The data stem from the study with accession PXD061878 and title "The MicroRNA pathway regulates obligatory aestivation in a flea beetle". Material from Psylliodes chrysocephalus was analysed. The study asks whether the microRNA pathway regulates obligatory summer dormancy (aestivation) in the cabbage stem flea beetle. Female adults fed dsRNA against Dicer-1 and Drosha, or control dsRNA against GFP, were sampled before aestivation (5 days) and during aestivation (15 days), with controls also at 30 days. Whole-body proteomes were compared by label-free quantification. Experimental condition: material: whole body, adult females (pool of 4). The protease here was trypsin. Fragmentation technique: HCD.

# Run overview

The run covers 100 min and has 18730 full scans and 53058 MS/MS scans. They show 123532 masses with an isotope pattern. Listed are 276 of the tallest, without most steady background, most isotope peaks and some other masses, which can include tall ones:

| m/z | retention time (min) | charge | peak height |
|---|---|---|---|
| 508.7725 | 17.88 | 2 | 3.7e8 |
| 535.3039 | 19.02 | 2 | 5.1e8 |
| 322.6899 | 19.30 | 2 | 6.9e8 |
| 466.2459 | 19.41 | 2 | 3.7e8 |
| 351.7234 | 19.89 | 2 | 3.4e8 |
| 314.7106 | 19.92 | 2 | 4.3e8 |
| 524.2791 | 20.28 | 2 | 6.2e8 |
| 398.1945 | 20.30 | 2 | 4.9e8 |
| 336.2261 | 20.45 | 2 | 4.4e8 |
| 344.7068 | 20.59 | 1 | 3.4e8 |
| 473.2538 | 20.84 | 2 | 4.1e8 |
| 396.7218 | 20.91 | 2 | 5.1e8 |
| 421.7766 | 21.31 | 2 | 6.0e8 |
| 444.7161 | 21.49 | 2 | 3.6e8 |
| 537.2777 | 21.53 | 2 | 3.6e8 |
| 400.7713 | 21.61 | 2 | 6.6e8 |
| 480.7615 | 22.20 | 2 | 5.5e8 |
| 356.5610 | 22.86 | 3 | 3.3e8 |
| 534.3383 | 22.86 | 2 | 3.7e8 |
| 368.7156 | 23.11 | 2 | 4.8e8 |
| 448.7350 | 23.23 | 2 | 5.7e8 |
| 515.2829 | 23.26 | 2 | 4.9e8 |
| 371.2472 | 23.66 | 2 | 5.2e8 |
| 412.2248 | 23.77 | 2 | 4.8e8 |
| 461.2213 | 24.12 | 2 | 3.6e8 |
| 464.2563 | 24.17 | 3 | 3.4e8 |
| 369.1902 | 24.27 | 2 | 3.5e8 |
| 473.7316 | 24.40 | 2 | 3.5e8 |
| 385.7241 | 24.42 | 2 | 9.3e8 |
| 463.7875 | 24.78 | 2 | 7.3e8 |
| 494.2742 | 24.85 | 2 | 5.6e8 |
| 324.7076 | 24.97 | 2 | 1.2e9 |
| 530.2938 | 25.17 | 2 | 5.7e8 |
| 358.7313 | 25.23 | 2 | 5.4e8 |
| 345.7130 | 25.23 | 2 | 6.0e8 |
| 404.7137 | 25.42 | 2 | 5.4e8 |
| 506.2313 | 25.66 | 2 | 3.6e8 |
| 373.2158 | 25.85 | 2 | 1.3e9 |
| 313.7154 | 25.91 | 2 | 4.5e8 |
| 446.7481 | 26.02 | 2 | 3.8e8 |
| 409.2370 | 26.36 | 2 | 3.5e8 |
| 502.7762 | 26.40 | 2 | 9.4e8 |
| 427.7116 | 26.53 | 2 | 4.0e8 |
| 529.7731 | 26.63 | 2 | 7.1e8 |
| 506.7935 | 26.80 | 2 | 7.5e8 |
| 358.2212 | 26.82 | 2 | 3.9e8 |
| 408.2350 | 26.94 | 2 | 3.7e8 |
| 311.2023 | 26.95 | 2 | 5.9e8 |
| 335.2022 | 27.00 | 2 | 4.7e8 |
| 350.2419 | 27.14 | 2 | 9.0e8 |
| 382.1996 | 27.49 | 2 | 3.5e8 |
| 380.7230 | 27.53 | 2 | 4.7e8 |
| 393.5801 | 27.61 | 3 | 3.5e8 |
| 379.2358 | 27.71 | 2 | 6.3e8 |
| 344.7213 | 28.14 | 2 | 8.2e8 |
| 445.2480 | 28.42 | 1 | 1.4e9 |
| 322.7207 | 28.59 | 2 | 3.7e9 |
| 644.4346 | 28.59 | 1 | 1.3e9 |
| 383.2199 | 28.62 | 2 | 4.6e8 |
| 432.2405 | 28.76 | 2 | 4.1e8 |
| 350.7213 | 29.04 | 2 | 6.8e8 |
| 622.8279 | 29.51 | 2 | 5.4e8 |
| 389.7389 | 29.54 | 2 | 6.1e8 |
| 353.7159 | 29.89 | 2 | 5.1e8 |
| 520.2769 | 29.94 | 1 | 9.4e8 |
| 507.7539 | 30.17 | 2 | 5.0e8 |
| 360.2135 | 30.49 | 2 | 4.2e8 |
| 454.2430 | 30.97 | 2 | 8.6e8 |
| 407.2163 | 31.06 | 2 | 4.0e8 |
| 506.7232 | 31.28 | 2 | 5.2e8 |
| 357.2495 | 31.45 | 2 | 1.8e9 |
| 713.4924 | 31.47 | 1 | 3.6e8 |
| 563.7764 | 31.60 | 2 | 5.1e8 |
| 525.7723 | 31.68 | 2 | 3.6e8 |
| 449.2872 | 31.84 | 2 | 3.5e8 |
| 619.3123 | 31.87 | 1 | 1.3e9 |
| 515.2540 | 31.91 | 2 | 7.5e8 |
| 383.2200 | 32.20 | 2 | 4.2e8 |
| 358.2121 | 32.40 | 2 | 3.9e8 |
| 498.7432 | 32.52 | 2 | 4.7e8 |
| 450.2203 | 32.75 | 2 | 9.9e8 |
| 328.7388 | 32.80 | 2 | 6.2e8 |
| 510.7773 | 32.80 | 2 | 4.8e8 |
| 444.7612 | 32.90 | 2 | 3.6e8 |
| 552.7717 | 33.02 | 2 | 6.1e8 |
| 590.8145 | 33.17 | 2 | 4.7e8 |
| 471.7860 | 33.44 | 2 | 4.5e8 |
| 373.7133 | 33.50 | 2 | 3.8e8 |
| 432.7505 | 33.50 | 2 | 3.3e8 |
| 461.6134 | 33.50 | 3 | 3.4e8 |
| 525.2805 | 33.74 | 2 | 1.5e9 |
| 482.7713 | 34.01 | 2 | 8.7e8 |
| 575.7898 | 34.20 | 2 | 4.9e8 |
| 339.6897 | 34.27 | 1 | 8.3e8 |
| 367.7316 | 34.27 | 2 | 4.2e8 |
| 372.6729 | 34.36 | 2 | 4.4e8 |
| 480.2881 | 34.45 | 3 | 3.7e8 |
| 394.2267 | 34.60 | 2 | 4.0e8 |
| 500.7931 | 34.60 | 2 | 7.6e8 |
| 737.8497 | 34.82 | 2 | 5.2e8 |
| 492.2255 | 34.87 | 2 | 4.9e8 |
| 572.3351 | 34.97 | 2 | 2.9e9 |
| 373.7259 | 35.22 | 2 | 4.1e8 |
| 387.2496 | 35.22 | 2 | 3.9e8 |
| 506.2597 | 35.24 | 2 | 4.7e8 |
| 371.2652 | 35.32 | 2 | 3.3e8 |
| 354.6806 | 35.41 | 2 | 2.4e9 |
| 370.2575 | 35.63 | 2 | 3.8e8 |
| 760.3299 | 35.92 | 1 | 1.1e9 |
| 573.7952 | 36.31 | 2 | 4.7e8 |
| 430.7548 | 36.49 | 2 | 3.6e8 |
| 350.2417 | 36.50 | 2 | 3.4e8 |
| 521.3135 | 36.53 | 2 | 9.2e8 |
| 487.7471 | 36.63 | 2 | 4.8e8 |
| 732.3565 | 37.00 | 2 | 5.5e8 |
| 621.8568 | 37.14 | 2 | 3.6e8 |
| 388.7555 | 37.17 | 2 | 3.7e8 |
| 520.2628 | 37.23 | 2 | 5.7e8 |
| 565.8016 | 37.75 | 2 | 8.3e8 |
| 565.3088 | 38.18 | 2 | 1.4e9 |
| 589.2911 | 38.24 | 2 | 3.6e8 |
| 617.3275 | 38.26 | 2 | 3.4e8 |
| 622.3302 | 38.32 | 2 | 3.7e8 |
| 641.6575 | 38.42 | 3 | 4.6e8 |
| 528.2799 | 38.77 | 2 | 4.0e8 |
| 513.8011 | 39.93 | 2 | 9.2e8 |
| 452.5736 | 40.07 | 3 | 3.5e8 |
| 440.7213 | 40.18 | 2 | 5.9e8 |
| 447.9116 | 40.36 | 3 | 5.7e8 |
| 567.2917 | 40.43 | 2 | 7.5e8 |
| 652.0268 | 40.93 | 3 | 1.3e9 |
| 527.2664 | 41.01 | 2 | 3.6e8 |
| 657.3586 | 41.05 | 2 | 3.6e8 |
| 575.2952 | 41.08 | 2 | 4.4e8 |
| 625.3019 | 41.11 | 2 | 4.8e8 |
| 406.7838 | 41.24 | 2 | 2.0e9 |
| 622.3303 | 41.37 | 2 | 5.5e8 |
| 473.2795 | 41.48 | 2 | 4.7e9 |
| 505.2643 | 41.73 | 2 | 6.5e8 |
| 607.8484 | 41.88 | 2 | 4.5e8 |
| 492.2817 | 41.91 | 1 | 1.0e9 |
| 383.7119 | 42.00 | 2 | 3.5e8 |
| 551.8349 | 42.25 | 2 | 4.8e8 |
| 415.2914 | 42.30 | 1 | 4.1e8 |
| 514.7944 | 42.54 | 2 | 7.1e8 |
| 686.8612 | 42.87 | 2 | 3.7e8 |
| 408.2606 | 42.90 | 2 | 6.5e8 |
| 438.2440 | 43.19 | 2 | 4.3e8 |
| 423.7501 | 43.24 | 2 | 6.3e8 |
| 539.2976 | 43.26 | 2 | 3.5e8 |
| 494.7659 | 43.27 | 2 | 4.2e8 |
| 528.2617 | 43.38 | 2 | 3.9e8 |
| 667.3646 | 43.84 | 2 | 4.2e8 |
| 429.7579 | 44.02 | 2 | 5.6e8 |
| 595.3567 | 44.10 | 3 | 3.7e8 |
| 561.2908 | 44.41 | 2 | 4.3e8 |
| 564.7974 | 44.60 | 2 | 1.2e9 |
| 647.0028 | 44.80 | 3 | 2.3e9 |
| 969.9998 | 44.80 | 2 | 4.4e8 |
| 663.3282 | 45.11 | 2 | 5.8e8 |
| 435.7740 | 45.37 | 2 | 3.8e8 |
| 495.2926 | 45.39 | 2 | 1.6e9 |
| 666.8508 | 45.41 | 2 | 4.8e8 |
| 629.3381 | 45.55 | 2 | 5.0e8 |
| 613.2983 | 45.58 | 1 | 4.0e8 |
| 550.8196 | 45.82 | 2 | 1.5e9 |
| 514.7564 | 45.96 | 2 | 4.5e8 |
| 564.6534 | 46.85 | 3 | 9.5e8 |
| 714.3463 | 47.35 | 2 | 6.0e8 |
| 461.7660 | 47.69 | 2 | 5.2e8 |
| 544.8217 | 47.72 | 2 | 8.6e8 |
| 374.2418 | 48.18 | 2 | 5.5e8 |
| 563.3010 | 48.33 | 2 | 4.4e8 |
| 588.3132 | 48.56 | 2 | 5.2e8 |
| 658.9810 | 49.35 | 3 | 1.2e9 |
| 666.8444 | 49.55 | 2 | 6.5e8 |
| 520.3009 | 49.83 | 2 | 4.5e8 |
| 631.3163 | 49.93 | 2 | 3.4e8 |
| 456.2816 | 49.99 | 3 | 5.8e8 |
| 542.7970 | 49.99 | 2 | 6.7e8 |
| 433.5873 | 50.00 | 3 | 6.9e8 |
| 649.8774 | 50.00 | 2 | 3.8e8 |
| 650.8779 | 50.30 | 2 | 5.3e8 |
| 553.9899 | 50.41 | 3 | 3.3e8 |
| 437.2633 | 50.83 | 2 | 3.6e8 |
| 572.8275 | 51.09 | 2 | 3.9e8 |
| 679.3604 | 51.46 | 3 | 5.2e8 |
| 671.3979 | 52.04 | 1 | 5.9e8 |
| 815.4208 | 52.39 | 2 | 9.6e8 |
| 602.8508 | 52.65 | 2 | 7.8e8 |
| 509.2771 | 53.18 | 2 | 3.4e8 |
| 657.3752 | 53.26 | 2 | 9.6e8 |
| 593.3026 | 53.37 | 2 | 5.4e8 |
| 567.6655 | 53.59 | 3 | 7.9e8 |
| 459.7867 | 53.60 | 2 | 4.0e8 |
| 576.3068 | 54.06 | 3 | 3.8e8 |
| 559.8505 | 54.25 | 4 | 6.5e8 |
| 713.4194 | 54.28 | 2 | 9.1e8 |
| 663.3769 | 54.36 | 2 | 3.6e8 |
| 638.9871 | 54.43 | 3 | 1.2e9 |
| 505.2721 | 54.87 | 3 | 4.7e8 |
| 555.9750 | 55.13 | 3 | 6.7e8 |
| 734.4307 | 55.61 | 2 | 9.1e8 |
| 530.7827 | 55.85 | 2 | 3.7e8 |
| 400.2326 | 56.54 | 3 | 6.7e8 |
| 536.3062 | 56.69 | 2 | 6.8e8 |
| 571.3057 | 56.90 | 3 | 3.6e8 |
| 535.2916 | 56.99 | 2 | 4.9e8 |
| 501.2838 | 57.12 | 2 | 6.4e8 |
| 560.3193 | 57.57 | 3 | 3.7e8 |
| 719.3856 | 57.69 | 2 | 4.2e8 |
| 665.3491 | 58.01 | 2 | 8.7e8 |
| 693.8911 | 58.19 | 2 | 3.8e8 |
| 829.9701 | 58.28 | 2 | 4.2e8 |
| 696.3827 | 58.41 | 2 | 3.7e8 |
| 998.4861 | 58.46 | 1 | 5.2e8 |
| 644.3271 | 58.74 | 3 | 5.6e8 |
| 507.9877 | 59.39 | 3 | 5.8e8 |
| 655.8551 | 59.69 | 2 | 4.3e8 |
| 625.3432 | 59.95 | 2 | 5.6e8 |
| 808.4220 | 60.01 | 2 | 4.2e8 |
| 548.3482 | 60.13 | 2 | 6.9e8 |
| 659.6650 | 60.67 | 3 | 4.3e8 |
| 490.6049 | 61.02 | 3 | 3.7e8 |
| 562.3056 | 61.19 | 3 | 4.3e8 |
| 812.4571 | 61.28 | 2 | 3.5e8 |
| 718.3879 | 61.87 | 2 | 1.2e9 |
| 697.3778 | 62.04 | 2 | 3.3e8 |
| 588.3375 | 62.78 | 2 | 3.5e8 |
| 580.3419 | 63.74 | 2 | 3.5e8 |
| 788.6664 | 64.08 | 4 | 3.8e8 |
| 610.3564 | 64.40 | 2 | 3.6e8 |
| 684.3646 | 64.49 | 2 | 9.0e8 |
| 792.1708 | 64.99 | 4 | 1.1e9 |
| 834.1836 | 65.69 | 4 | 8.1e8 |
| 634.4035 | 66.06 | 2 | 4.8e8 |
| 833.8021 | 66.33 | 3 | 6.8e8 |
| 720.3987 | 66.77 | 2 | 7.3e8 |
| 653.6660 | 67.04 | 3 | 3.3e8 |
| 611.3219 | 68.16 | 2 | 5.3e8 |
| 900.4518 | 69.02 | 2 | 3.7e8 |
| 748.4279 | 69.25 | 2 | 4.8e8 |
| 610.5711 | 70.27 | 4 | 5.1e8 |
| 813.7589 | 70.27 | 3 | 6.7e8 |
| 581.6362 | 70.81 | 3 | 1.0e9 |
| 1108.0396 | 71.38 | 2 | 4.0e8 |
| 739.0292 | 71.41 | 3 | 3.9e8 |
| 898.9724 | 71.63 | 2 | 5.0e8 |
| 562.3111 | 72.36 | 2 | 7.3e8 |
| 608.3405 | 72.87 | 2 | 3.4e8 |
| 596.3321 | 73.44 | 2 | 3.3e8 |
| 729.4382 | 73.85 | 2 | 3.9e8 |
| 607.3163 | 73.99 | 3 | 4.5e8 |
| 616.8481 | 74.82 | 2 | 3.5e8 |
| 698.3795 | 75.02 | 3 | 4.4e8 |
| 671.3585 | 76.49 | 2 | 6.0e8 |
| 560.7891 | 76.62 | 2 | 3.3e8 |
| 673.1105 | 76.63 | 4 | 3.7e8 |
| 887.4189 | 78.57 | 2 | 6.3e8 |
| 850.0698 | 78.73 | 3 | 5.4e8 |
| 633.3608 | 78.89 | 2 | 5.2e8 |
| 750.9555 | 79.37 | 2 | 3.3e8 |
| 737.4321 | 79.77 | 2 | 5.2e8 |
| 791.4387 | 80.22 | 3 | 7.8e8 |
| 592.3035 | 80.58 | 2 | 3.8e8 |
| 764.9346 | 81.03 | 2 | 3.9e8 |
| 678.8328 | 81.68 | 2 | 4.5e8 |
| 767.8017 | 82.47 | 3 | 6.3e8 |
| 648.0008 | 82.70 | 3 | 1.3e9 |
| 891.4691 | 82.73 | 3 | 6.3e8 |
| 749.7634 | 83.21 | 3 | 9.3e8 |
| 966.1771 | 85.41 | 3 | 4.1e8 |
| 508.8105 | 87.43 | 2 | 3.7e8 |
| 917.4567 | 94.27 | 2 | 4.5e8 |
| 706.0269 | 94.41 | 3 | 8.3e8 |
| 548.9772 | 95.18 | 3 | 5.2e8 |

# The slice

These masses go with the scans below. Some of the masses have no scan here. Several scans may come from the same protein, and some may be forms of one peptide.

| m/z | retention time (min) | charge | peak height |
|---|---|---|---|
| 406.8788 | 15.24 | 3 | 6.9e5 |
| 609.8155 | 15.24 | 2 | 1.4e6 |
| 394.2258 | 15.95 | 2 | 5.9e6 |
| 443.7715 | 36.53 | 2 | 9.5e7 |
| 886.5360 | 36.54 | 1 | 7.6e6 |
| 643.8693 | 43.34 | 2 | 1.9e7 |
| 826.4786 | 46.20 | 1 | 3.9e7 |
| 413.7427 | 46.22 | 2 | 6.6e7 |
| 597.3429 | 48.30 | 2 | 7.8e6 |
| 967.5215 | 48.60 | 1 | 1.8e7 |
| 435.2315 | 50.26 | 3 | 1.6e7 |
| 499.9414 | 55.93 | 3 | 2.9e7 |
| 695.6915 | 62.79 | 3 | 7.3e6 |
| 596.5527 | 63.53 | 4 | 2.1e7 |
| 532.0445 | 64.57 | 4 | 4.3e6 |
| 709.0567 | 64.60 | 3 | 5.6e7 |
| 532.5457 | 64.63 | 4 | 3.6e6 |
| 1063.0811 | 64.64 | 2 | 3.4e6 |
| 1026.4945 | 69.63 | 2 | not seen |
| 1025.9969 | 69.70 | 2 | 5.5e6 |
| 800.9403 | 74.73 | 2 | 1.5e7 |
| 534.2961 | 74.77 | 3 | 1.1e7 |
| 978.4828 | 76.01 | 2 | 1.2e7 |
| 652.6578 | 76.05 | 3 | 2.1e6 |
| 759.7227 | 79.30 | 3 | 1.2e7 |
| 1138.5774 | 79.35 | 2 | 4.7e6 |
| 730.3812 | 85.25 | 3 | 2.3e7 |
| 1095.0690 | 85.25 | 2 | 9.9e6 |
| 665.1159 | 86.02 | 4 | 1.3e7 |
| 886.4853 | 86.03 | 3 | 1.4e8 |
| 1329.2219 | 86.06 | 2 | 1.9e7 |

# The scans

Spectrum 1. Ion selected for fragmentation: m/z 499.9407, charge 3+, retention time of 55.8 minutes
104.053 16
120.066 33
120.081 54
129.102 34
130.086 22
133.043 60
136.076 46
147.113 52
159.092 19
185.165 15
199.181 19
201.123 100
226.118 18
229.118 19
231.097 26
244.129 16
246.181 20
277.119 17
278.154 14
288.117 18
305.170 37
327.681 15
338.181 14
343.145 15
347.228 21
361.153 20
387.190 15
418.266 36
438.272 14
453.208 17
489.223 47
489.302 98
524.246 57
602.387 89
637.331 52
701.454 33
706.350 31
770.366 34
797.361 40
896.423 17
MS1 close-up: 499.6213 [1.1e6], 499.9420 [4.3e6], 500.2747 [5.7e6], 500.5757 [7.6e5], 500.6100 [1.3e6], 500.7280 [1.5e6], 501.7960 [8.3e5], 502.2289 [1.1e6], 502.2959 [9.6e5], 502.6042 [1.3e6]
Ranking:
  SIHDALC[Carbamidomethyl]VLAATVK (confidence 99%)
Protein: T-complex protein 1 subunit beta (PSYICH_LOCUS1455, A0A9P0G3Q7)
Annotation:
- y1, 147.113
- y2, 246.181
- y3, 347.228
- y4, 418.266
- y5, 489.302
- y6, 602.387
- y7, 701.454
- b2, 201.123
- b3, 338.181
- b4, 453.208
- b5, 524.246
- b6, 637.331
- b7, 797.361
- b8, 896.423
- y1-H2O, 129.102
- y1-NH3, 130.086
- int(AAT-H2O), 226.118
- int(AAT), 244.129
- C(cam) immonium, 133.043

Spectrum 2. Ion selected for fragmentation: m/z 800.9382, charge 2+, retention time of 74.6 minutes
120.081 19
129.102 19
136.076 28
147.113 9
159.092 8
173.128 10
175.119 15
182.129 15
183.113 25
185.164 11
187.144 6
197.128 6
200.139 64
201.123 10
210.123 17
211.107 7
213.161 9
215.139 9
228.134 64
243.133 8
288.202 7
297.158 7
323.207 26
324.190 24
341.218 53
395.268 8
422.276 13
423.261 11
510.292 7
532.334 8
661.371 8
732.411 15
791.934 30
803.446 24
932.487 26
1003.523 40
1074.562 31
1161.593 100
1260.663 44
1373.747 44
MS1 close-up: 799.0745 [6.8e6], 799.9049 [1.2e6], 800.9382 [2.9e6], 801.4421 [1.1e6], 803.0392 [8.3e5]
Ranking:
  QVLVSAAEAAEMILR (confidence 99%)
Protein: T-complex protein 1 subunit beta (PSYICH_LOCUS1455, A0A9P0G3Q7)
Annotation:
- y1, 175.119
- y2, 288.202
- y5, 661.371
- y6, 732.411
- y7, 803.446
- y8, 932.487
- y9, 1003.523
- y10, 1074.562
- y11, 1161.593
- y12, 1260.663
- y13, 1373.747
- b2, 228.134
- b3, 341.218
- b2-H2O, 210.123
- b2-NH3, 211.107
- b3-H2O, 323.207
- b3-NH3, 324.190
- b4-H2O, 422.276
- b4-NH3, 423.261
- b5-NH3, 510.292
- a2, 200.139
- parent-H2O^2, 791.934
- int(VL-CO), 185.164
- int(VL), 213.161

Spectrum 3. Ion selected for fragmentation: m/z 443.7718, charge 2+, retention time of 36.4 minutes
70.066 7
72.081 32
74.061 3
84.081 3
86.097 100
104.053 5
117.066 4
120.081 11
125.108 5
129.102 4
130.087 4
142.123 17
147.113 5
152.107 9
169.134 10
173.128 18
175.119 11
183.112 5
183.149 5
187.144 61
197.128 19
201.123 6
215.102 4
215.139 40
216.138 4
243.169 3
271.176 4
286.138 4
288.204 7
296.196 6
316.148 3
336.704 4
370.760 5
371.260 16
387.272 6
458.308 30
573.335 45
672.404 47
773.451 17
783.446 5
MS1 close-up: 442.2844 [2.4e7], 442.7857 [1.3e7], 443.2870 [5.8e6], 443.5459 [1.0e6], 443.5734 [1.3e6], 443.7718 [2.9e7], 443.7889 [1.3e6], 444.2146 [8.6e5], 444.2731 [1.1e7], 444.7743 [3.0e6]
Ranking:
  LTVDAVLR (confidence 99%)
Protein: T-complex protein 1 subunit beta (PSYICH_LOCUS1455, A0A9P0G3Q7)
Annotation:
- y1, 175.119
- y2, 288.204
- y3, 387.272
- y4, 458.308
- y5, 573.335
- y6, 672.404
- y6^2, 336.704
- y7, 773.451
- b2, 215.139
- y2-NH3, 271.176
- b2-H2O, 197.128
- b3-H2O, 296.196
- a2, 187.144
- int(TV-CO), 173.128
- int(TV-H2O), 183.112
- int(TV), 201.123
- int(VD), 215.102
- int(VDA), 286.138
- int(TVD), 316.148
- V immonium, 72.081
- T immonium, 74.061
- L/I immonium, 86.097

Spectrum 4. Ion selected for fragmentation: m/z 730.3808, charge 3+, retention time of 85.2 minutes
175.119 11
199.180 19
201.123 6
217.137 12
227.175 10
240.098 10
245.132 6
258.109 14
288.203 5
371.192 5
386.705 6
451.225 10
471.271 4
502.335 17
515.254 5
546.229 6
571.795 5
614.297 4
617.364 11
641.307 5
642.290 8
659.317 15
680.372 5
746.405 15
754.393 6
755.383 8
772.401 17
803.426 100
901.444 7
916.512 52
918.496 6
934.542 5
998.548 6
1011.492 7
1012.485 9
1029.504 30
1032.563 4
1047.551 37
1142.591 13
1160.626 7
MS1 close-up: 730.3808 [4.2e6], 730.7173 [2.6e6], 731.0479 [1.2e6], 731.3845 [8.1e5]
Ranking:
  LGTC[Carbamidomethyl]NLIEQIMIGEDTLLR (confidence 99%)
Protein: T-complex protein 1 subunit beta (PSYICH_LOCUS1455, A0A9P0G3Q7)
Annotation:
- y1, 175.119
- y2, 288.203
- y4, 502.335
- y5, 617.364
- y6, 746.405
- y7, 803.426
- y8, 916.512
- y9, 1047.551
- y10, 1160.626
- b5, 546.229
- b6, 659.317
- b7, 772.401
- b8, 901.444
- b9, 1029.504
- b10, 1142.591
- b6-H2O, 641.307
- b6-NH3, 642.290
- b7-H2O, 754.393
- b7-NH3, 755.383
- b9-H2O, 1011.492
- b9-NH3, 1012.485
- int(LI-CO), 199.180
- int(IM-CO), 217.137
- int(LI), 227.175
- int(EQ-H2O), 240.098
- int(IM), 245.132
- int(EQ), 258.109
- int(IEQ), 371.192

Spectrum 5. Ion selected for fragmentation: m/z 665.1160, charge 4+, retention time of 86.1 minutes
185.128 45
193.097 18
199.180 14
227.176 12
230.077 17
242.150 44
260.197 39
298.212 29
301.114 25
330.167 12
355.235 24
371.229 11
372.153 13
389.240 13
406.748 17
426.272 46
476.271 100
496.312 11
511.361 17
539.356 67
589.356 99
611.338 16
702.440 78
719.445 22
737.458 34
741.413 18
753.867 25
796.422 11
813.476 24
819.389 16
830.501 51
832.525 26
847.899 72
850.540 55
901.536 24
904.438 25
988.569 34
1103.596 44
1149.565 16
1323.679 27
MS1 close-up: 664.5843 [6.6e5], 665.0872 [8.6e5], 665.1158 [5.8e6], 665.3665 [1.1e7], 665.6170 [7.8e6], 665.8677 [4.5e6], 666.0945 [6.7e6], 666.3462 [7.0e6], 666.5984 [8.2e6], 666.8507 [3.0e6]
Ranking:
  ALLQLPTIIADNAGYDSAQLISELK (confidence 99%)
Protein: T-complex protein 1 subunit beta (PSYICH_LOCUS1455, A0A9P0G3Q7)
Annotation:
- y2, 260.197
- y3, 389.240
- y4, 476.271
- y5, 589.356
- y6, 702.440
- y7, 830.501
- y8, 901.536
- y9, 988.569
- y10, 1103.596
- y12, 1323.679
- b2, 185.128
- b3, 298.212
- b4, 426.272
- b5, 539.356
- b7, 737.458
- b8, 850.540
- y3-H2O, 371.229
- y7-NH3, 813.476
- y7-H2O^2, 406.748
- b7-H2O, 719.445
- b8-H2O, 832.525
- a5, 511.361
- int(LL-CO), 199.180
- int(LL), 227.176
- int(DN), 230.077
- int(LQ), 242.150
- int(ADN), 301.114
- int(ISE), 330.167
- int(LLQ), 355.235
- int(ADNA), 372.153
- int(PTIIA), 496.312
- int(PTIIAD), 611.338

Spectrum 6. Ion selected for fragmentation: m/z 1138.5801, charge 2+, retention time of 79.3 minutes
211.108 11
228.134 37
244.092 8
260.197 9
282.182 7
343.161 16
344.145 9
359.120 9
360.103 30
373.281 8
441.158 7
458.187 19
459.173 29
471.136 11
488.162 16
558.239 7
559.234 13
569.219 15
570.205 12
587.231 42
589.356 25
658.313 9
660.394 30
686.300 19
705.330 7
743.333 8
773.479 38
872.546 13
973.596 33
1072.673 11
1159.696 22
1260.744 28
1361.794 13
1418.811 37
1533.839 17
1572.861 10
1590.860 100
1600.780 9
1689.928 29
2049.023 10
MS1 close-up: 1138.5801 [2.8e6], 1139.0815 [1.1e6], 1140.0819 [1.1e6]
Ranking:
  VQDDEVGDGTTSVTVLASELLK (confidence 99%)
Protein: T-complex protein 1 subunit beta (PSYICH_LOCUS1455, A0A9P0G3Q7)
Annotation:
- y2, 260.197
- y3, 373.281
- y5, 589.356
- y6, 660.394
- y7, 773.479
- y8, 872.546
- y9, 973.596
- y11, 1159.696
- y12, 1260.744
- y13, 1361.794
- y14, 1418.811
- y15, 1533.839
- y16, 1590.860
- y17, 1689.928
- y20, 2049.023
- b2, 228.134
- b3, 343.161
- b4, 458.187
- b5, 587.231
- b6, 686.300
- y16-H2O, 1572.861
- b2-NH3, 211.108
- b4-NH3, 441.158
- b5-H2O, 569.219
- b5-NH3, 570.205
- a5, 559.234
- int(QD), 244.092
- int(DEV), 344.145
- int(QDD), 359.120
- int(DDE), 360.103
- int(DDEV), 459.173
- int(QDDE), 488.162

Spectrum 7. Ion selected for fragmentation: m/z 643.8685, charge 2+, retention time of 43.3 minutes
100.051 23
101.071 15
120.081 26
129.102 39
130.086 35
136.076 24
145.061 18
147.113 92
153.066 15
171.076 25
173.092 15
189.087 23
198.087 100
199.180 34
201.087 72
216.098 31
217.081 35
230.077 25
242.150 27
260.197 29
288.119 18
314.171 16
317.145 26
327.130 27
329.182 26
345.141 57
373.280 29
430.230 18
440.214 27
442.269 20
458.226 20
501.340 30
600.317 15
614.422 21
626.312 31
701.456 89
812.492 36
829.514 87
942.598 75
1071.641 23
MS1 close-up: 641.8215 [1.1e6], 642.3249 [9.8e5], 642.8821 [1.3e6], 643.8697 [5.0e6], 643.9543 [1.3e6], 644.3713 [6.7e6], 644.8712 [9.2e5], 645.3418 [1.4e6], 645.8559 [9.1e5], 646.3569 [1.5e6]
Ranking:
  GSAELQSIQLIK (confidence 99%)
Protein: T-complex protein 1 subunit beta (PSYICH_LOCUS1455, A0A9P0G3Q7)
Annotation:
- y1, 147.113
- y2, 260.197
- y3, 373.280
- y4, 501.340
- y5, 614.422
- y6, 701.456
- y7, 829.514
- y8, 942.598
- y9, 1071.641
- b2, 145.061
- b3, 216.098
- b4, 345.141
- b5, 458.226
- y1-H2O, 129.102
- y1-NH3, 130.086
- y7-NH3, 812.492
- b3-H2O, 198.087
- b4-H2O, 327.130
- b5-H2O, 440.214
- a4, 317.145
- a5, 430.230
- int(AE-CO), 173.092
- int(AE), 201.087
- int(LQ), 242.150
- int(SAE), 288.119
- int(AEL), 314.171
- int(LQS), 329.182
- int(LQSI), 442.269
- Q immonium, 101.071

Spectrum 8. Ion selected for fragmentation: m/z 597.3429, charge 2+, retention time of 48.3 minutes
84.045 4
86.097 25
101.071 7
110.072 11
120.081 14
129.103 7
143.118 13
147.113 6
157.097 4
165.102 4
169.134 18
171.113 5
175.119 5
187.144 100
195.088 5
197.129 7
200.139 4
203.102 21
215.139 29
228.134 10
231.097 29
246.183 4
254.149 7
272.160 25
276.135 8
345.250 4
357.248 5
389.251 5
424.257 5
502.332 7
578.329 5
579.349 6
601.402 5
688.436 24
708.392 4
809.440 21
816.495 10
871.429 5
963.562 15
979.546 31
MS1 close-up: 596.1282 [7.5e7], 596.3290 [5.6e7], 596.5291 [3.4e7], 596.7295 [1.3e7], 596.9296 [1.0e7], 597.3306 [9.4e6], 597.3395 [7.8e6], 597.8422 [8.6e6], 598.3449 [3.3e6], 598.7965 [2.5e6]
Ranking:
  TLGITESFVVK (confidence 99%)
Protein: T-complex protein 1 subunit beta (PSYICH_LOCUS1455, A0A9P0G3Q7)
Annotation:
- y1, 147.113
- y2, 246.183
- y3, 345.250
- y5, 579.349
- y6, 708.392
- y7, 809.440
- y9, 979.546
- b2, 215.139
- b3, 272.160
- y1-H2O, 129.103
- b2-H2O, 197.129
- b3-H2O, 254.149
- a2, 187.144
- int(LG-CO), 143.118
- int(LG), 171.113
- int(TE-CO), 203.102
- int(TE), 231.097
- E-H2O immonium, 84.045
- L/I immonium, 86.097
- F immonium, 120.081

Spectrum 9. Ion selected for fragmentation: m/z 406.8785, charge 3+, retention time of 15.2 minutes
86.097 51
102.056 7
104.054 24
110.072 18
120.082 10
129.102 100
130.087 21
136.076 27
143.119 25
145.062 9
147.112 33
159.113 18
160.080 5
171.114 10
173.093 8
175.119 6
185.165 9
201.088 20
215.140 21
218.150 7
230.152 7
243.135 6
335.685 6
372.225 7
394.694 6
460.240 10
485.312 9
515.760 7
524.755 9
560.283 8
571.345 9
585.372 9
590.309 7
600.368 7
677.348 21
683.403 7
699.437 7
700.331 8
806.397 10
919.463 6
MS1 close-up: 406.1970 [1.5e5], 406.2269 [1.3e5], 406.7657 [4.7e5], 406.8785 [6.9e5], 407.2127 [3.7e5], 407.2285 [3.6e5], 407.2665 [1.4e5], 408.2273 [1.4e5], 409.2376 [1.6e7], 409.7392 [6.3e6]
Ranking:
  VAELESAEKDK (confidence 99%)
Protein: T-complex protein 1 subunit beta (PSYICH_LOCUS1455, A0A9P0G3Q7)
Annotation:
- y1, 147.112
- y5, 590.309
- y6, 677.348
- y7, 806.397
- y8, 919.463
- y8^2, 460.240
- y9^2, 524.755
- y10^2, 560.283
- b2, 171.114
- y1-H2O, 129.102
- y1-NH3, 130.087
- y3-H2O, 372.225
- y7-H2O^2, 394.694
- y9-H2O^2, 515.760
- a2, 143.119
- L/I immonium, 86.097
- E immonium, 102.056

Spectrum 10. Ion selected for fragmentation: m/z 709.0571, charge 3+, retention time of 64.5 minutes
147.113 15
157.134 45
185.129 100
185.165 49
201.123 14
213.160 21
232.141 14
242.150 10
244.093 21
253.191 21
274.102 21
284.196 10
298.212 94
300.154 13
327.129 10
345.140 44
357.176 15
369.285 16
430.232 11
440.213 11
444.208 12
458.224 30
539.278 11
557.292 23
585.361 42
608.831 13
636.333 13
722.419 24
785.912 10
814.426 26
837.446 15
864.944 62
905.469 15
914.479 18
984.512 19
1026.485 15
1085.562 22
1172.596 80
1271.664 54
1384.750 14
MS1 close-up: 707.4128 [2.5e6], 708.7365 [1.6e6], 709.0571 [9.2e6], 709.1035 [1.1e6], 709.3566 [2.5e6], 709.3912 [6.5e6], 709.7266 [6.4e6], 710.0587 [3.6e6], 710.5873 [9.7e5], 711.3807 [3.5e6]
Ranking:
  LALVTGGEIVSTFDHPELVK (confidence 99%)
Protein: T-complex protein 1 subunit beta (PSYICH_LOCUS1455, A0A9P0G3Q7)
Annotation:
- y1, 147.113
- y5, 585.361
- y6, 722.419
- y7, 837.446
- y8, 984.512
- y9, 1085.562
- y10, 1172.596
- y11, 1271.664
- y11^2, 636.333
- y12, 1384.750
- y14^2, 785.912
- y15^2, 814.426
- y16^2, 864.944
- y17^2, 914.479
- b2, 185.129
- b3, 298.212
- y17-H2O^2, 905.469
- a2, 157.134
- int(LV-CO), 185.165
- int(VT), 201.123
- int(LV), 213.160
- int(GGE), 244.093
- int(ALV), 284.196
- int(GEI), 300.154
- int(TGGE), 345.140
- int(GGEI), 357.176

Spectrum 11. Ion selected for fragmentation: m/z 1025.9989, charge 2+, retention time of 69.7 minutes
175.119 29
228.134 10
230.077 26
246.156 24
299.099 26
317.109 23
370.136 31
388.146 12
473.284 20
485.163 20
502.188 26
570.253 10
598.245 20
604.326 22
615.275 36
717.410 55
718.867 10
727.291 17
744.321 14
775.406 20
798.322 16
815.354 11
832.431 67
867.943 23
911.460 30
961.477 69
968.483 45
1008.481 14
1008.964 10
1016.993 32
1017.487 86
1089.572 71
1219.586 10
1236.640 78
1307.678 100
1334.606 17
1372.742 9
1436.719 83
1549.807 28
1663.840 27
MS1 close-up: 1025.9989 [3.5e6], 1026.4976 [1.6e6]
Ranking:
  DNSANLEAFKEDLMNIAR (confidence 99%)
Protein: T-complex protein 1 subunit beta (PSYICH_LOCUS1455, A0A9P0G3Q7)
Annotation:
- y1, 175.119
- y2, 246.156
- y4, 473.284
- y5, 604.326
- y6, 717.410
- y7, 832.431
- y8, 961.477
- y9, 1089.572
- y10, 1236.640
- y11, 1307.678
- y12, 1436.719
- y12^2, 718.867
- y13, 1549.807
- y13^2, 775.406
- y14, 1663.840
- y15^2, 867.943
- y16^2, 911.460
- y17^2, 968.483
- b2, 230.077
- b3, 317.109
- b4, 388.146
- b5, 502.188
- b6, 615.275
- b7, 744.321
- b8, 815.354
- b3-H2O, 299.099
- b4-H2O, 370.136
- b5-NH3, 485.163
- b6-NH3, 598.245
- b7-NH3, 727.291
- b8-NH3, 798.322
- parent-H2O^2, 1016.993
- parent-NH3^2, 1017.487
- int(NL), 228.134

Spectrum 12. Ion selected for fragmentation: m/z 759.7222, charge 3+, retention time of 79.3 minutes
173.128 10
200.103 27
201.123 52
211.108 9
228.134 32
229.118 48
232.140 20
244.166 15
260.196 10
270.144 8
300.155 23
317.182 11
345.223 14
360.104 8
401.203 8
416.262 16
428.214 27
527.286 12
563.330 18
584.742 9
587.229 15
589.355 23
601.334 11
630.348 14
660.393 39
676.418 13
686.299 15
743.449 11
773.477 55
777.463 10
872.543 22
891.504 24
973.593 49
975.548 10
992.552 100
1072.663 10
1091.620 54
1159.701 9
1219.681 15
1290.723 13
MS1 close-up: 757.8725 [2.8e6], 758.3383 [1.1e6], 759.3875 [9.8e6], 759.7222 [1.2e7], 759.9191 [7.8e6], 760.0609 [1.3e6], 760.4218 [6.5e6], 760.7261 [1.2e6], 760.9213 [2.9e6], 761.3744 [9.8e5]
Ranking:
  VQDDEVGDGTTSVTVLASELLK isolated at M+1 (confidence 99%)
Protein: T-complex protein 1 subunit beta (PSYICH_LOCUS1455, A0A9P0G3Q7)
Annotation:
- y2, 260.196
- y5, 589.355
- y6, 660.393
- y7, 773.477
- y8, 872.543
- y9, 973.593
- y10, 1072.663
- y11, 1159.701
- b2, 228.134
- b5, 587.229
- b6, 686.299
- b2-NH3, 211.108
- int(DDE), 360.104
- int(LASE), 401.203

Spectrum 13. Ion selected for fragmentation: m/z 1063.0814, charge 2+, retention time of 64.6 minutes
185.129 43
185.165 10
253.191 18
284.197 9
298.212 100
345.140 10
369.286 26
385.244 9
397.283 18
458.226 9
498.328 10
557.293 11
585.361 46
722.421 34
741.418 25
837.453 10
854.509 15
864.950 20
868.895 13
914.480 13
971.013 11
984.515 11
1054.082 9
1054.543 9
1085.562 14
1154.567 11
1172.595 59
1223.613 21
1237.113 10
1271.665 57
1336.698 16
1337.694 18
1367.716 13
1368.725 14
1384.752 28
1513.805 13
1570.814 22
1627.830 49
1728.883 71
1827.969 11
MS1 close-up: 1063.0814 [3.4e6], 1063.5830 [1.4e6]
The same neutral mass as scan 10, in a different charge state and at about the same time. Recurring here: scan 10's y7, y8, y9, y10, y11, y12, y16^2 and y17^2.
Ranking:
  LALVTGGEIVSTFDHPELVK (confidence 99%)
Protein: T-complex protein 1 subunit beta (PSYICH_LOCUS1455, A0A9P0G3Q7)
Annotation:
- y5, 585.361
- y6, 722.421
- y7, 837.453
- y8, 984.515
- y9, 1085.562
- y10, 1172.595
- y11, 1271.665
- y12, 1384.752
- y13, 1513.805
- y14, 1570.814
- y15, 1627.830
- y16, 1728.883
- y16^2, 864.950
- y17, 1827.969
- y17^2, 914.480
- y18^2, 971.013
- b2, 185.129
- b3, 298.212
- b4, 397.283
- b5, 498.328
- b8, 741.418
- b9, 854.509
- y12-NH3, 1367.716
- a4, 369.286
- parent-H2O^2, 1054.082
- int(ALV), 284.197
- int(TGGE), 345.140
- int(ALVT), 385.244
- y12-NH3 13C, 1368.725

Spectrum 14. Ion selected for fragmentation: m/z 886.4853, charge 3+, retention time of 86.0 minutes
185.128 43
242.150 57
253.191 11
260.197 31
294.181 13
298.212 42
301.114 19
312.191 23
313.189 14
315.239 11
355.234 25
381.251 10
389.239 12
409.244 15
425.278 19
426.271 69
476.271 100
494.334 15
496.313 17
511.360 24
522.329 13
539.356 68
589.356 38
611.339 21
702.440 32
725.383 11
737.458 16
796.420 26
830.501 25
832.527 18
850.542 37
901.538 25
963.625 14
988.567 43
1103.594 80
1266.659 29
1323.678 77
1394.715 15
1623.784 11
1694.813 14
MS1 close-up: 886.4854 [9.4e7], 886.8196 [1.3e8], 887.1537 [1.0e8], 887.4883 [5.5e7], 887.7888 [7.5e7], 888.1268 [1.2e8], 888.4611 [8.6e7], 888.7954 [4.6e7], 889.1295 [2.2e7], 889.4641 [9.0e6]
Same neutral mass as scan 5, in a different charge state and at about the same time. The peaks in common include scan 5's y4, y5, y6, y7, y8, y9, y10 and y12.
Ranking:
  ALLQLPTIIADNAGYDSAQLISELK (confidence 99%)
Protein: T-complex protein 1 subunit beta (PSYICH_LOCUS1455, A0A9P0G3Q7)
Annotation:
- y2, 260.197
- y3, 389.239
- y4, 476.271
- y5, 589.356
- y6, 702.440
- y7, 830.501
- y8, 901.538
- y9, 988.567
- y10, 1103.594
- y11, 1266.659
- y12, 1323.678
- y13, 1394.715
- y15, 1623.784
- y16, 1694.813
- b2, 185.128
- b3, 298.212
- b4, 426.271
- b5, 539.356
- b7, 737.458
- b8, 850.542
- b9, 963.625
- b4-NH3, 409.244
- b5-NH3, 522.329
- b8-H2O, 832.527
- a5, 511.360
- int(LQ), 242.150
- int(LPT-H2O), 294.181
- int(ADN), 301.114
- int(LPT), 312.191
- int(AQL), 313.189
- int(LLQ), 355.234
- int(LPTI), 425.278
- int(PTIIA), 496.313
- int(PTIIAD), 611.339

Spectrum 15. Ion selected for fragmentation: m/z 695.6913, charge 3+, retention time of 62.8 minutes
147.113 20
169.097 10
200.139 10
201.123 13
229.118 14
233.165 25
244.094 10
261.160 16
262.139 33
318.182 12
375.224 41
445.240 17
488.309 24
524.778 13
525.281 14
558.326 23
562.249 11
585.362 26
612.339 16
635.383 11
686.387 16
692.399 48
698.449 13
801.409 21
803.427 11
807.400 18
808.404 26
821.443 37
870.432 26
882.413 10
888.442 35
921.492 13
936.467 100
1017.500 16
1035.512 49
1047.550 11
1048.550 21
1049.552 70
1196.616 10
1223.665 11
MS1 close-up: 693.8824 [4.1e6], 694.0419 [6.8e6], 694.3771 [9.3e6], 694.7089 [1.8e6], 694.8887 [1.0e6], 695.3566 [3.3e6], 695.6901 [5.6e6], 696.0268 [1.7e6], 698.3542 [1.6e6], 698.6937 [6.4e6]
Ranking:
  KTGGTLQDSFLDEGFLLDK isolated at M+1 (confidence 99%)
Protein: T-complex protein 1 subunit beta (PSYICH_LOCUS1455, A0A9P0G3Q7)
Annotation:
- y1, 147.113
- y2, 262.139
- y3, 375.224
- y4, 488.309
- y5, 635.383
- y6, 692.399
- y7, 821.443
- y8, 936.467
- y9, 1049.552
- y9^2, 525.281
- y10, 1196.616
- b5, 445.240
- b6, 558.326
- b7, 686.387
- b8, 801.409
- b9, 888.442
- b10, 1035.512
- y7-H2O, 803.427
- b9-H2O, 870.432
- b10-H2O, 1017.500
- int(LD-CO), 201.123
- int(LD), 229.118
- int(FL-CO), 233.165
- int(QD), 244.094
- int(FL), 261.160
- int(GFL), 318.182

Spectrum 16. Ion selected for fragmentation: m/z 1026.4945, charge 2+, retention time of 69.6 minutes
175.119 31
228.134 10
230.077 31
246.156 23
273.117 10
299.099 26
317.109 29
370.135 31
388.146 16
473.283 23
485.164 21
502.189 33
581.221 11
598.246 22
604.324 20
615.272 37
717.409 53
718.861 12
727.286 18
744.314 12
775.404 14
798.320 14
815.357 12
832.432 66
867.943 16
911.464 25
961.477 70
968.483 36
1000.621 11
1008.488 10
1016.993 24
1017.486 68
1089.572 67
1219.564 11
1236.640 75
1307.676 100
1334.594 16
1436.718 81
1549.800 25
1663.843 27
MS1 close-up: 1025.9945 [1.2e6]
Ranking:
  DNSANLEAFKEDLMNIAR isolated at M+1 (confidence 99%)
Protein: T-complex protein 1 subunit beta (PSYICH_LOCUS1455, A0A9P0G3Q7)
Annotation:
- y1, 175.119
- y2, 246.156
- y4, 473.283
- y5, 604.324
- y6, 717.409
- y7, 832.432
- y8, 961.477
- y9, 1089.572
- y10, 1236.640
- y11, 1307.676
- y12, 1436.718
- y12^2, 718.861
- y13, 1549.800
- y13^2, 775.404
- y14, 1663.843
- y15^2, 867.943
- y16^2, 911.464
- y17^2, 968.483
- b2, 230.077
- b3, 317.109
- b4, 388.146
- b5, 502.189
- b6, 615.272
- b7, 744.314
- b8, 815.357
- b11, 1219.564
- b12, 1334.594
- b3-H2O, 299.099
- b4-H2O, 370.135
- b5-NH3, 485.164
- b6-NH3, 598.246
- b7-NH3, 727.286
- b8-NH3, 798.320
- parent-H2O^2, 1016.993
- parent-NH3^2, 1017.486
- int(NL), 228.134
- int(NSA), 273.117

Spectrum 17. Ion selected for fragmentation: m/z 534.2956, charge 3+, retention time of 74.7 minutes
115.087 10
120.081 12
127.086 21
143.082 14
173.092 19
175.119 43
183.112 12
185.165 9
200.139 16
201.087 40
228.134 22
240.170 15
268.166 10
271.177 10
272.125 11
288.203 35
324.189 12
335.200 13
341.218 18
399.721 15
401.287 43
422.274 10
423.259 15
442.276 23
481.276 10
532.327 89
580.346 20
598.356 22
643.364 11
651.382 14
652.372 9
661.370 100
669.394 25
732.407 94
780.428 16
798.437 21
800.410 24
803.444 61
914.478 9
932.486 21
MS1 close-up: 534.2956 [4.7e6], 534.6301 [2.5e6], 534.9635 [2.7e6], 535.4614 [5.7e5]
Same neutral mass as scan 2, in a different charge state and at about the same time. Recurring here: scan 2's b2, b3, y1, y2, y5, y6, y7 and y8.
Ranking:
  QVLVSAAEAAEMILR (confidence 99%)
Protein: T-complex protein 1 subunit beta (PSYICH_LOCUS1455, A0A9P0G3Q7)
Annotation:
- y1, 175.119
- y2, 288.203
- y3, 401.287
- y4, 532.327
- y5, 661.370
- y6, 732.407
- y7, 803.444
- y8, 932.486
- b2, 228.134
- b3, 341.218
- b6, 598.356
- b7, 669.394
- b8, 798.437
- y2-NH3, 271.177
- y5-H2O, 643.364
- y8-H2O, 914.478
- b3-NH3, 324.189
- b4-H2O, 422.274
- b4-NH3, 423.259
- b6-H2O, 580.346
- b7-H2O, 651.382
- b7-NH3, 652.372
- b8-H2O, 780.428
- a2, 200.139
- int(AA-CO), 115.087
- int(AA), 143.082
- int(AE-CO), 173.092
- int(AE), 201.087
- int(AAE), 272.125

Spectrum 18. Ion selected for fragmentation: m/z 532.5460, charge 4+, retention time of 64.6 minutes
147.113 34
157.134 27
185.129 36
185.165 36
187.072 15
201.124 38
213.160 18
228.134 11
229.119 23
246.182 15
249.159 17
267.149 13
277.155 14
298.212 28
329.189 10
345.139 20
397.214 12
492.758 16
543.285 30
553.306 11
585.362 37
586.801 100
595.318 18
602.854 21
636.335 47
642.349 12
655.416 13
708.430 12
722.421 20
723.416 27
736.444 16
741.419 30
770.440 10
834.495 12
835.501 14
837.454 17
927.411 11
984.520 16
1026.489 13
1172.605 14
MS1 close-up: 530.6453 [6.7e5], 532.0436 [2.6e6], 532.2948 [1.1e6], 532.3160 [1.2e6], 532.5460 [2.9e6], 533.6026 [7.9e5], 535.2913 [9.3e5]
Ranking:
  LALVTGGEIVSTFDHPELVK isolated at M+2 (confidence 99%)
Protein: T-complex protein 1 subunit beta (PSYICH_LOCUS1455, A0A9P0G3Q7)
Annotation:
- y1, 147.113
- y2, 246.182
- y5, 585.362
- y6, 722.421
- y7, 837.454
- y8, 984.520
- y8^2, 492.758
- y9^2, 543.285
- y10, 1172.605
- y10^2, 586.801
- y11^2, 636.335
- b2, 185.129
- b3, 298.212
- b8, 741.419
- a2, 157.134
- int(LV-CO), 185.165
- int(GE), 187.072
- int(VT), 201.124
- int(LV), 213.160
- int(TGGE), 345.139

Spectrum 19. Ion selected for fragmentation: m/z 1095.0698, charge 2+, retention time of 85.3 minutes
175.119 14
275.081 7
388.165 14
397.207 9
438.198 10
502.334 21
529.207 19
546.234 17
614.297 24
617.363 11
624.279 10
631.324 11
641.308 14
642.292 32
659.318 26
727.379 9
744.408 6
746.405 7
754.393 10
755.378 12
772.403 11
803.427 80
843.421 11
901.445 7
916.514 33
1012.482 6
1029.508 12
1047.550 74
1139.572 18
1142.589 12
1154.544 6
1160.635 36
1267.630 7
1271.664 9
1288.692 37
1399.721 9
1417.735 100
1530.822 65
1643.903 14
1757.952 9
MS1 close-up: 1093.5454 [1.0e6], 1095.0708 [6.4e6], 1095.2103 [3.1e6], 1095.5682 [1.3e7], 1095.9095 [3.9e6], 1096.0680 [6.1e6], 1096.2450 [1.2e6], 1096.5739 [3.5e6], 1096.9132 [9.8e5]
The same neutral mass as scan 4, at another charge and at about the same time. The peaks in common include scan 4's y1, y4, y5, y6, y7, y8, y9 and y10.
Ranking:
  LGTC[Carbamidomethyl]NLIEQIMIGEDTLLR (confidence 99%)
Protein: T-complex protein 1 subunit beta (PSYICH_LOCUS1455, A0A9P0G3Q7)
Annotation:
- y1, 175.119
- y4, 502.334
- y5, 617.363
- y6, 746.405
- y7, 803.427
- y8, 916.514
- y9, 1047.550
- y10, 1160.635
- y11, 1288.692
- y12, 1417.735
- y13, 1530.822
- y14, 1643.903
- y15, 1757.952
- b5, 546.234
- b6, 659.318
- b7, 772.403
- b8, 901.445
- b9, 1029.508
- b10, 1142.589
- y11-NH3, 1271.664
- y12-H2O, 1399.721
- b5-NH3, 529.207
- b6-H2O, 641.308
- b6-NH3, 642.292
- b7-H2O, 754.393
- b7-NH3, 755.378
- b9-NH3, 1012.482
- a6, 631.324
- a7, 744.408
- int(C[Carbamidomethyl]N), 275.081
- int(C[Carbamidomethyl]NL), 388.165

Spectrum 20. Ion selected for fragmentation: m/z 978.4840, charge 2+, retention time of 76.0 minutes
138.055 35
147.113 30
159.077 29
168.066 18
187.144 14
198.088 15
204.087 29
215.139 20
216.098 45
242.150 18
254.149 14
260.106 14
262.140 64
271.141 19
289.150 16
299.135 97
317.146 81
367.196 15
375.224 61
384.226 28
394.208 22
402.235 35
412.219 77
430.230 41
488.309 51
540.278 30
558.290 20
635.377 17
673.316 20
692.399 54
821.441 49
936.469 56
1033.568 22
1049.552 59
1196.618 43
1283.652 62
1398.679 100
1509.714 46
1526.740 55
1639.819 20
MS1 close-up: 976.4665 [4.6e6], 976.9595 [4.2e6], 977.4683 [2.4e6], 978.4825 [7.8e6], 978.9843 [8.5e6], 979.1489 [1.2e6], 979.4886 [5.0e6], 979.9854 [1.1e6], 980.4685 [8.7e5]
Ranking:
  TGGTLQDSFLDEGFLLDK (confidence 99%)
Protein: T-complex protein 1 subunit beta (PSYICH_LOCUS1455, A0A9P0G3Q7)
Annotation:
- y1, 147.113
- y2, 262.140
- y3, 375.224
- y4, 488.309
- y5, 635.377
- y6, 692.399
- y7, 821.441
- y8, 936.469
- y9, 1049.552
- y10, 1196.618
- y11, 1283.652
- y12, 1398.679
- y13, 1526.740
- y14, 1639.819
- b2, 159.077
- b3, 216.098
- b4, 317.146
- b5, 430.230
- b6, 558.290
- b7, 673.316
- y13-NH3, 1509.714
- b3-H2O, 198.088
- b4-H2O, 299.135
- b5-H2O, 412.219
- b6-H2O, 540.278
- a4, 289.150
- a5, 402.235
- int(TL-CO), 187.144
- int(TL), 215.139
- int(LQ), 242.150

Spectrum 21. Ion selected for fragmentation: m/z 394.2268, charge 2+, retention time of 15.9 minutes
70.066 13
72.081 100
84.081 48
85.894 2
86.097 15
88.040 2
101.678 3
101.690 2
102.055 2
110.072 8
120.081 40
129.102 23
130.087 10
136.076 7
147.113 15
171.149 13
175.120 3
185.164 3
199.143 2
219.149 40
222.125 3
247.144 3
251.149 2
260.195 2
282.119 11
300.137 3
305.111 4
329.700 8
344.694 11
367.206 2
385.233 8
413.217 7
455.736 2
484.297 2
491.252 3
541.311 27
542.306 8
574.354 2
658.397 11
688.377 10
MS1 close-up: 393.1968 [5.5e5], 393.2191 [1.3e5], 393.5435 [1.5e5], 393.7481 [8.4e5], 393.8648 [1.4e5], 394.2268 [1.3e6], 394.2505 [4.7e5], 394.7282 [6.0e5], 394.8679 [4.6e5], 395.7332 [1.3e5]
Ranking:
  VFGSHIK (confidence 75%)
Protein: T-complex protein 1 subunit beta (PSYICH_LOCUS1455, A0A9P0G3Q7), if the peptide is right
Annotation:
- y1, 147.113
- y2, 260.195
- y5, 541.311
- y6, 688.377
- y6^2, 344.694
- b2, 247.144
- y1-H2O, 129.102
- y1-NH3, 130.087
- a2, 219.149
- int(HI), 251.149
- int(GSH), 282.119
- V immonium, 72.081
- K-NH3 immonium, 84.081
- L/I immonium, 86.097
- H immonium, 110.072
- F immonium, 120.081

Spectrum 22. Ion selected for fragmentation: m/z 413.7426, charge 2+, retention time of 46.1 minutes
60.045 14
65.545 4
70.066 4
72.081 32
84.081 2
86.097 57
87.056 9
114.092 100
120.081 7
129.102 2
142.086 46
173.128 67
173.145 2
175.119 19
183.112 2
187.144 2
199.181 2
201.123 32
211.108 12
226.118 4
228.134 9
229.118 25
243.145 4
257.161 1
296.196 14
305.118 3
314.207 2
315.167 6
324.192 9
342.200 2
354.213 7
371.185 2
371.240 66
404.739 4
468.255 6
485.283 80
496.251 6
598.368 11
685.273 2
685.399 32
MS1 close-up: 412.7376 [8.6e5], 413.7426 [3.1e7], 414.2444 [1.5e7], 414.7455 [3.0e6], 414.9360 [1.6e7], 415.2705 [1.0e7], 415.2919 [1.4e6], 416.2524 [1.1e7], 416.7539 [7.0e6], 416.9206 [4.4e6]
Ranking:
  [Acetyl]-VSLNPVR (confidence 99%)
Protein: T-complex protein 1 subunit beta (PSYICH_LOCUS1455, A0A9P0G3Q7)
Annotation:
- y1, 175.119
- y3, 371.240
- y4, 485.283
- y4^2, 243.145
- y5, 598.368
- y6, 685.399
- b1, 142.086
- b2, 229.118
- b3, 342.200
- y2-NH3, 257.161
- y3-NH3, 354.213
- y4-NH3, 468.255
- b2-H2O, 211.108
- b3-H2O, 324.192
- a1, 114.092
- a2, 201.123
- a3, 314.207
- parent-H2O^2, 404.739
- int(LN), 228.134
- int(SLN), 315.167
- S immonium, 60.045
- P immonium, 70.066
- V immonium, 72.081
- L/I immonium, 86.097
- N immonium, 87.056

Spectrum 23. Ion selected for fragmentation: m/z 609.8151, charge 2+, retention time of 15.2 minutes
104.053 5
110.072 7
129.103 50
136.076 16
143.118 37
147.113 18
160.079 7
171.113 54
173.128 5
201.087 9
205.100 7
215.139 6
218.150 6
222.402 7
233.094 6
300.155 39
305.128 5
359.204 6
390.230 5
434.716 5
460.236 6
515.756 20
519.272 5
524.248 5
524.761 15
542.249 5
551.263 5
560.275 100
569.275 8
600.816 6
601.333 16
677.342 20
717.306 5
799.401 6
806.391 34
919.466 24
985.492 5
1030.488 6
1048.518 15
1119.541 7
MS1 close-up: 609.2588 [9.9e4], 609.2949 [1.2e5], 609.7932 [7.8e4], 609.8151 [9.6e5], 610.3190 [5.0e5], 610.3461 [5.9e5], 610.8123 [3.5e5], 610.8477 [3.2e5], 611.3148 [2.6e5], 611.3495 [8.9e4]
The same neutral mass as scan 9, at another charge and at about the same time. The peaks in common include scan 9's b2, y1, y6, y7, y8, y8^2, y9^2 and y10^2.
Ranking:
  VAELESAEKDK (confidence 99%)
Protein: T-complex protein 1 subunit beta (PSYICH_LOCUS1455, A0A9P0G3Q7)
Annotation:
- y1, 147.113
- y3, 390.230
- y4, 519.272
- y6, 677.342
- y7, 806.391
- y8, 919.466
- y8^2, 460.236
- y9, 1048.518
- y9^2, 524.761
- y10, 1119.541
- y10^2, 560.275
- b2, 171.113
- b3, 300.155
- y1-H2O, 129.103
- y9-H2O, 1030.488
- y9-H2O^2, 515.756
- y10-H2O^2, 551.263
- a2, 143.118
- parent-H2O^2, 600.816
- int(AE), 201.087

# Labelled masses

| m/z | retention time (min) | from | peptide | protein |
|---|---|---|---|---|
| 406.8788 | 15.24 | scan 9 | VAELESAEKDK | T-complex protein 1 subunit beta (A0A9P0G3Q7) |
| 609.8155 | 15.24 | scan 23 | VAELESAEKDK | T-complex protein 1 subunit beta (A0A9P0G3Q7) |
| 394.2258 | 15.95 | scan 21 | VFGSHIK (uncertain) | T-complex protein 1 subunit beta (A0A9P0G3Q7), if the peptide is right |
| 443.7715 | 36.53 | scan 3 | LTVDAVLR | T-complex protein 1 subunit beta (A0A9P0G3Q7) |
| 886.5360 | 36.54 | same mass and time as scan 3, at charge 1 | LTVDAVLR | T-complex protein 1 subunit beta (A0A9P0G3Q7) |
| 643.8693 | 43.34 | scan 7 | GSAELQSIQLIK | T-complex protein 1 subunit beta (A0A9P0G3Q7) |
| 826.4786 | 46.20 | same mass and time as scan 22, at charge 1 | [Acetyl]-VSLNPVR | T-complex protein 1 subunit beta (A0A9P0G3Q7) |
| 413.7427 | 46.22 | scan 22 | [Acetyl]-VSLNPVR | T-complex protein 1 subunit beta (A0A9P0G3Q7) |
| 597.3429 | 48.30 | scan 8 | TLGITESFVVK | T-complex protein 1 subunit beta (A0A9P0G3Q7) |
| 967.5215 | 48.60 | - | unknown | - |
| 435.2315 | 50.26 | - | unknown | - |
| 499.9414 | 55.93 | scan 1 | SIHDALC[Carbamidomethyl]VLAATVK | T-complex protein 1 subunit beta (A0A9P0G3Q7) |
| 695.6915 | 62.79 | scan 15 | KTGGTLQDSFLDEGFLLDK isolated at M+1 | T-complex protein 1 subunit beta (A0A9P0G3Q7) |
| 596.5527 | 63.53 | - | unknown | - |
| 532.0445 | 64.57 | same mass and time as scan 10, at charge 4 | LALVTGGEIVSTFDHPELVK | T-complex protein 1 subunit beta (A0A9P0G3Q7) |
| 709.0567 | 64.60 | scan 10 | LALVTGGEIVSTFDHPELVK | T-complex protein 1 subunit beta (A0A9P0G3Q7) |
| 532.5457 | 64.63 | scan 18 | LALVTGGEIVSTFDHPELVK isolated at M+2 | T-complex protein 1 subunit beta (A0A9P0G3Q7) |
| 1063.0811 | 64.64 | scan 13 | LALVTGGEIVSTFDHPELVK | T-complex protein 1 subunit beta (A0A9P0G3Q7) |
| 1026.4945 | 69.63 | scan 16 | DNSANLEAFKEDLMNIAR isolated at M+1 | T-complex protein 1 subunit beta (A0A9P0G3Q7) |
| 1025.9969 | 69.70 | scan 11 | DNSANLEAFKEDLMNIAR | T-complex protein 1 subunit beta (A0A9P0G3Q7) |
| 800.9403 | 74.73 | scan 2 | QVLVSAAEAAEMILR | T-complex protein 1 subunit beta (A0A9P0G3Q7) |
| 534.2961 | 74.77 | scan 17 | QVLVSAAEAAEMILR | T-complex protein 1 subunit beta (A0A9P0G3Q7) |
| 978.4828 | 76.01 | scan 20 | TGGTLQDSFLDEGFLLDK | T-complex protein 1 subunit beta (A0A9P0G3Q7) |
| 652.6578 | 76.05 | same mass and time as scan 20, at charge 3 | TGGTLQDSFLDEGFLLDK | T-complex protein 1 subunit beta (A0A9P0G3Q7) |
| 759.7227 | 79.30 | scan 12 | VQDDEVGDGTTSVTVLASELLK isolated at M+1 | T-complex protein 1 subunit beta (A0A9P0G3Q7) |
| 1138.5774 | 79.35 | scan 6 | VQDDEVGDGTTSVTVLASELLK | T-complex protein 1 subunit beta (A0A9P0G3Q7) |
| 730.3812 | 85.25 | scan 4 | LGTC[Carbamidomethyl]NLIEQIMIGEDTLLR | T-complex protein 1 subunit beta (A0A9P0G3Q7) |
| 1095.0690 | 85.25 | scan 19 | LGTC[Carbamidomethyl]NLIEQIMIGEDTLLR | T-complex protein 1 subunit beta (A0A9P0G3Q7) |
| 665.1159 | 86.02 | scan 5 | ALLQLPTIIADNAGYDSAQLISELK | T-complex protein 1 subunit beta (A0A9P0G3Q7) |
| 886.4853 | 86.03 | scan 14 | ALLQLPTIIADNAGYDSAQLISELK | T-complex protein 1 subunit beta (A0A9P0G3Q7) |
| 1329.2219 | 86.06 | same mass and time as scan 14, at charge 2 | ALLQLPTIIADNAGYDSAQLISELK | T-complex protein 1 subunit beta (A0A9P0G3Q7) |

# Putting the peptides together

- Scans 1, 2, 3, 4, 5, 6, 7, 8, 9, 10, 11, 12, 13, 14, 15, 16, 17, 18, 19, 20, 22 and 23: 14 peptides of T-complex protein 1 subunit beta (PSYICH_LOCUS1455, A0A9P0G3Q7). These scans cover residues 2-8, 89-110, 146-163, 181-188, 191-221, 263-273, 322-360, 388-401, 441-465, 489-499 and 501-515 of its 534 residues. Scan 21 may belong here too.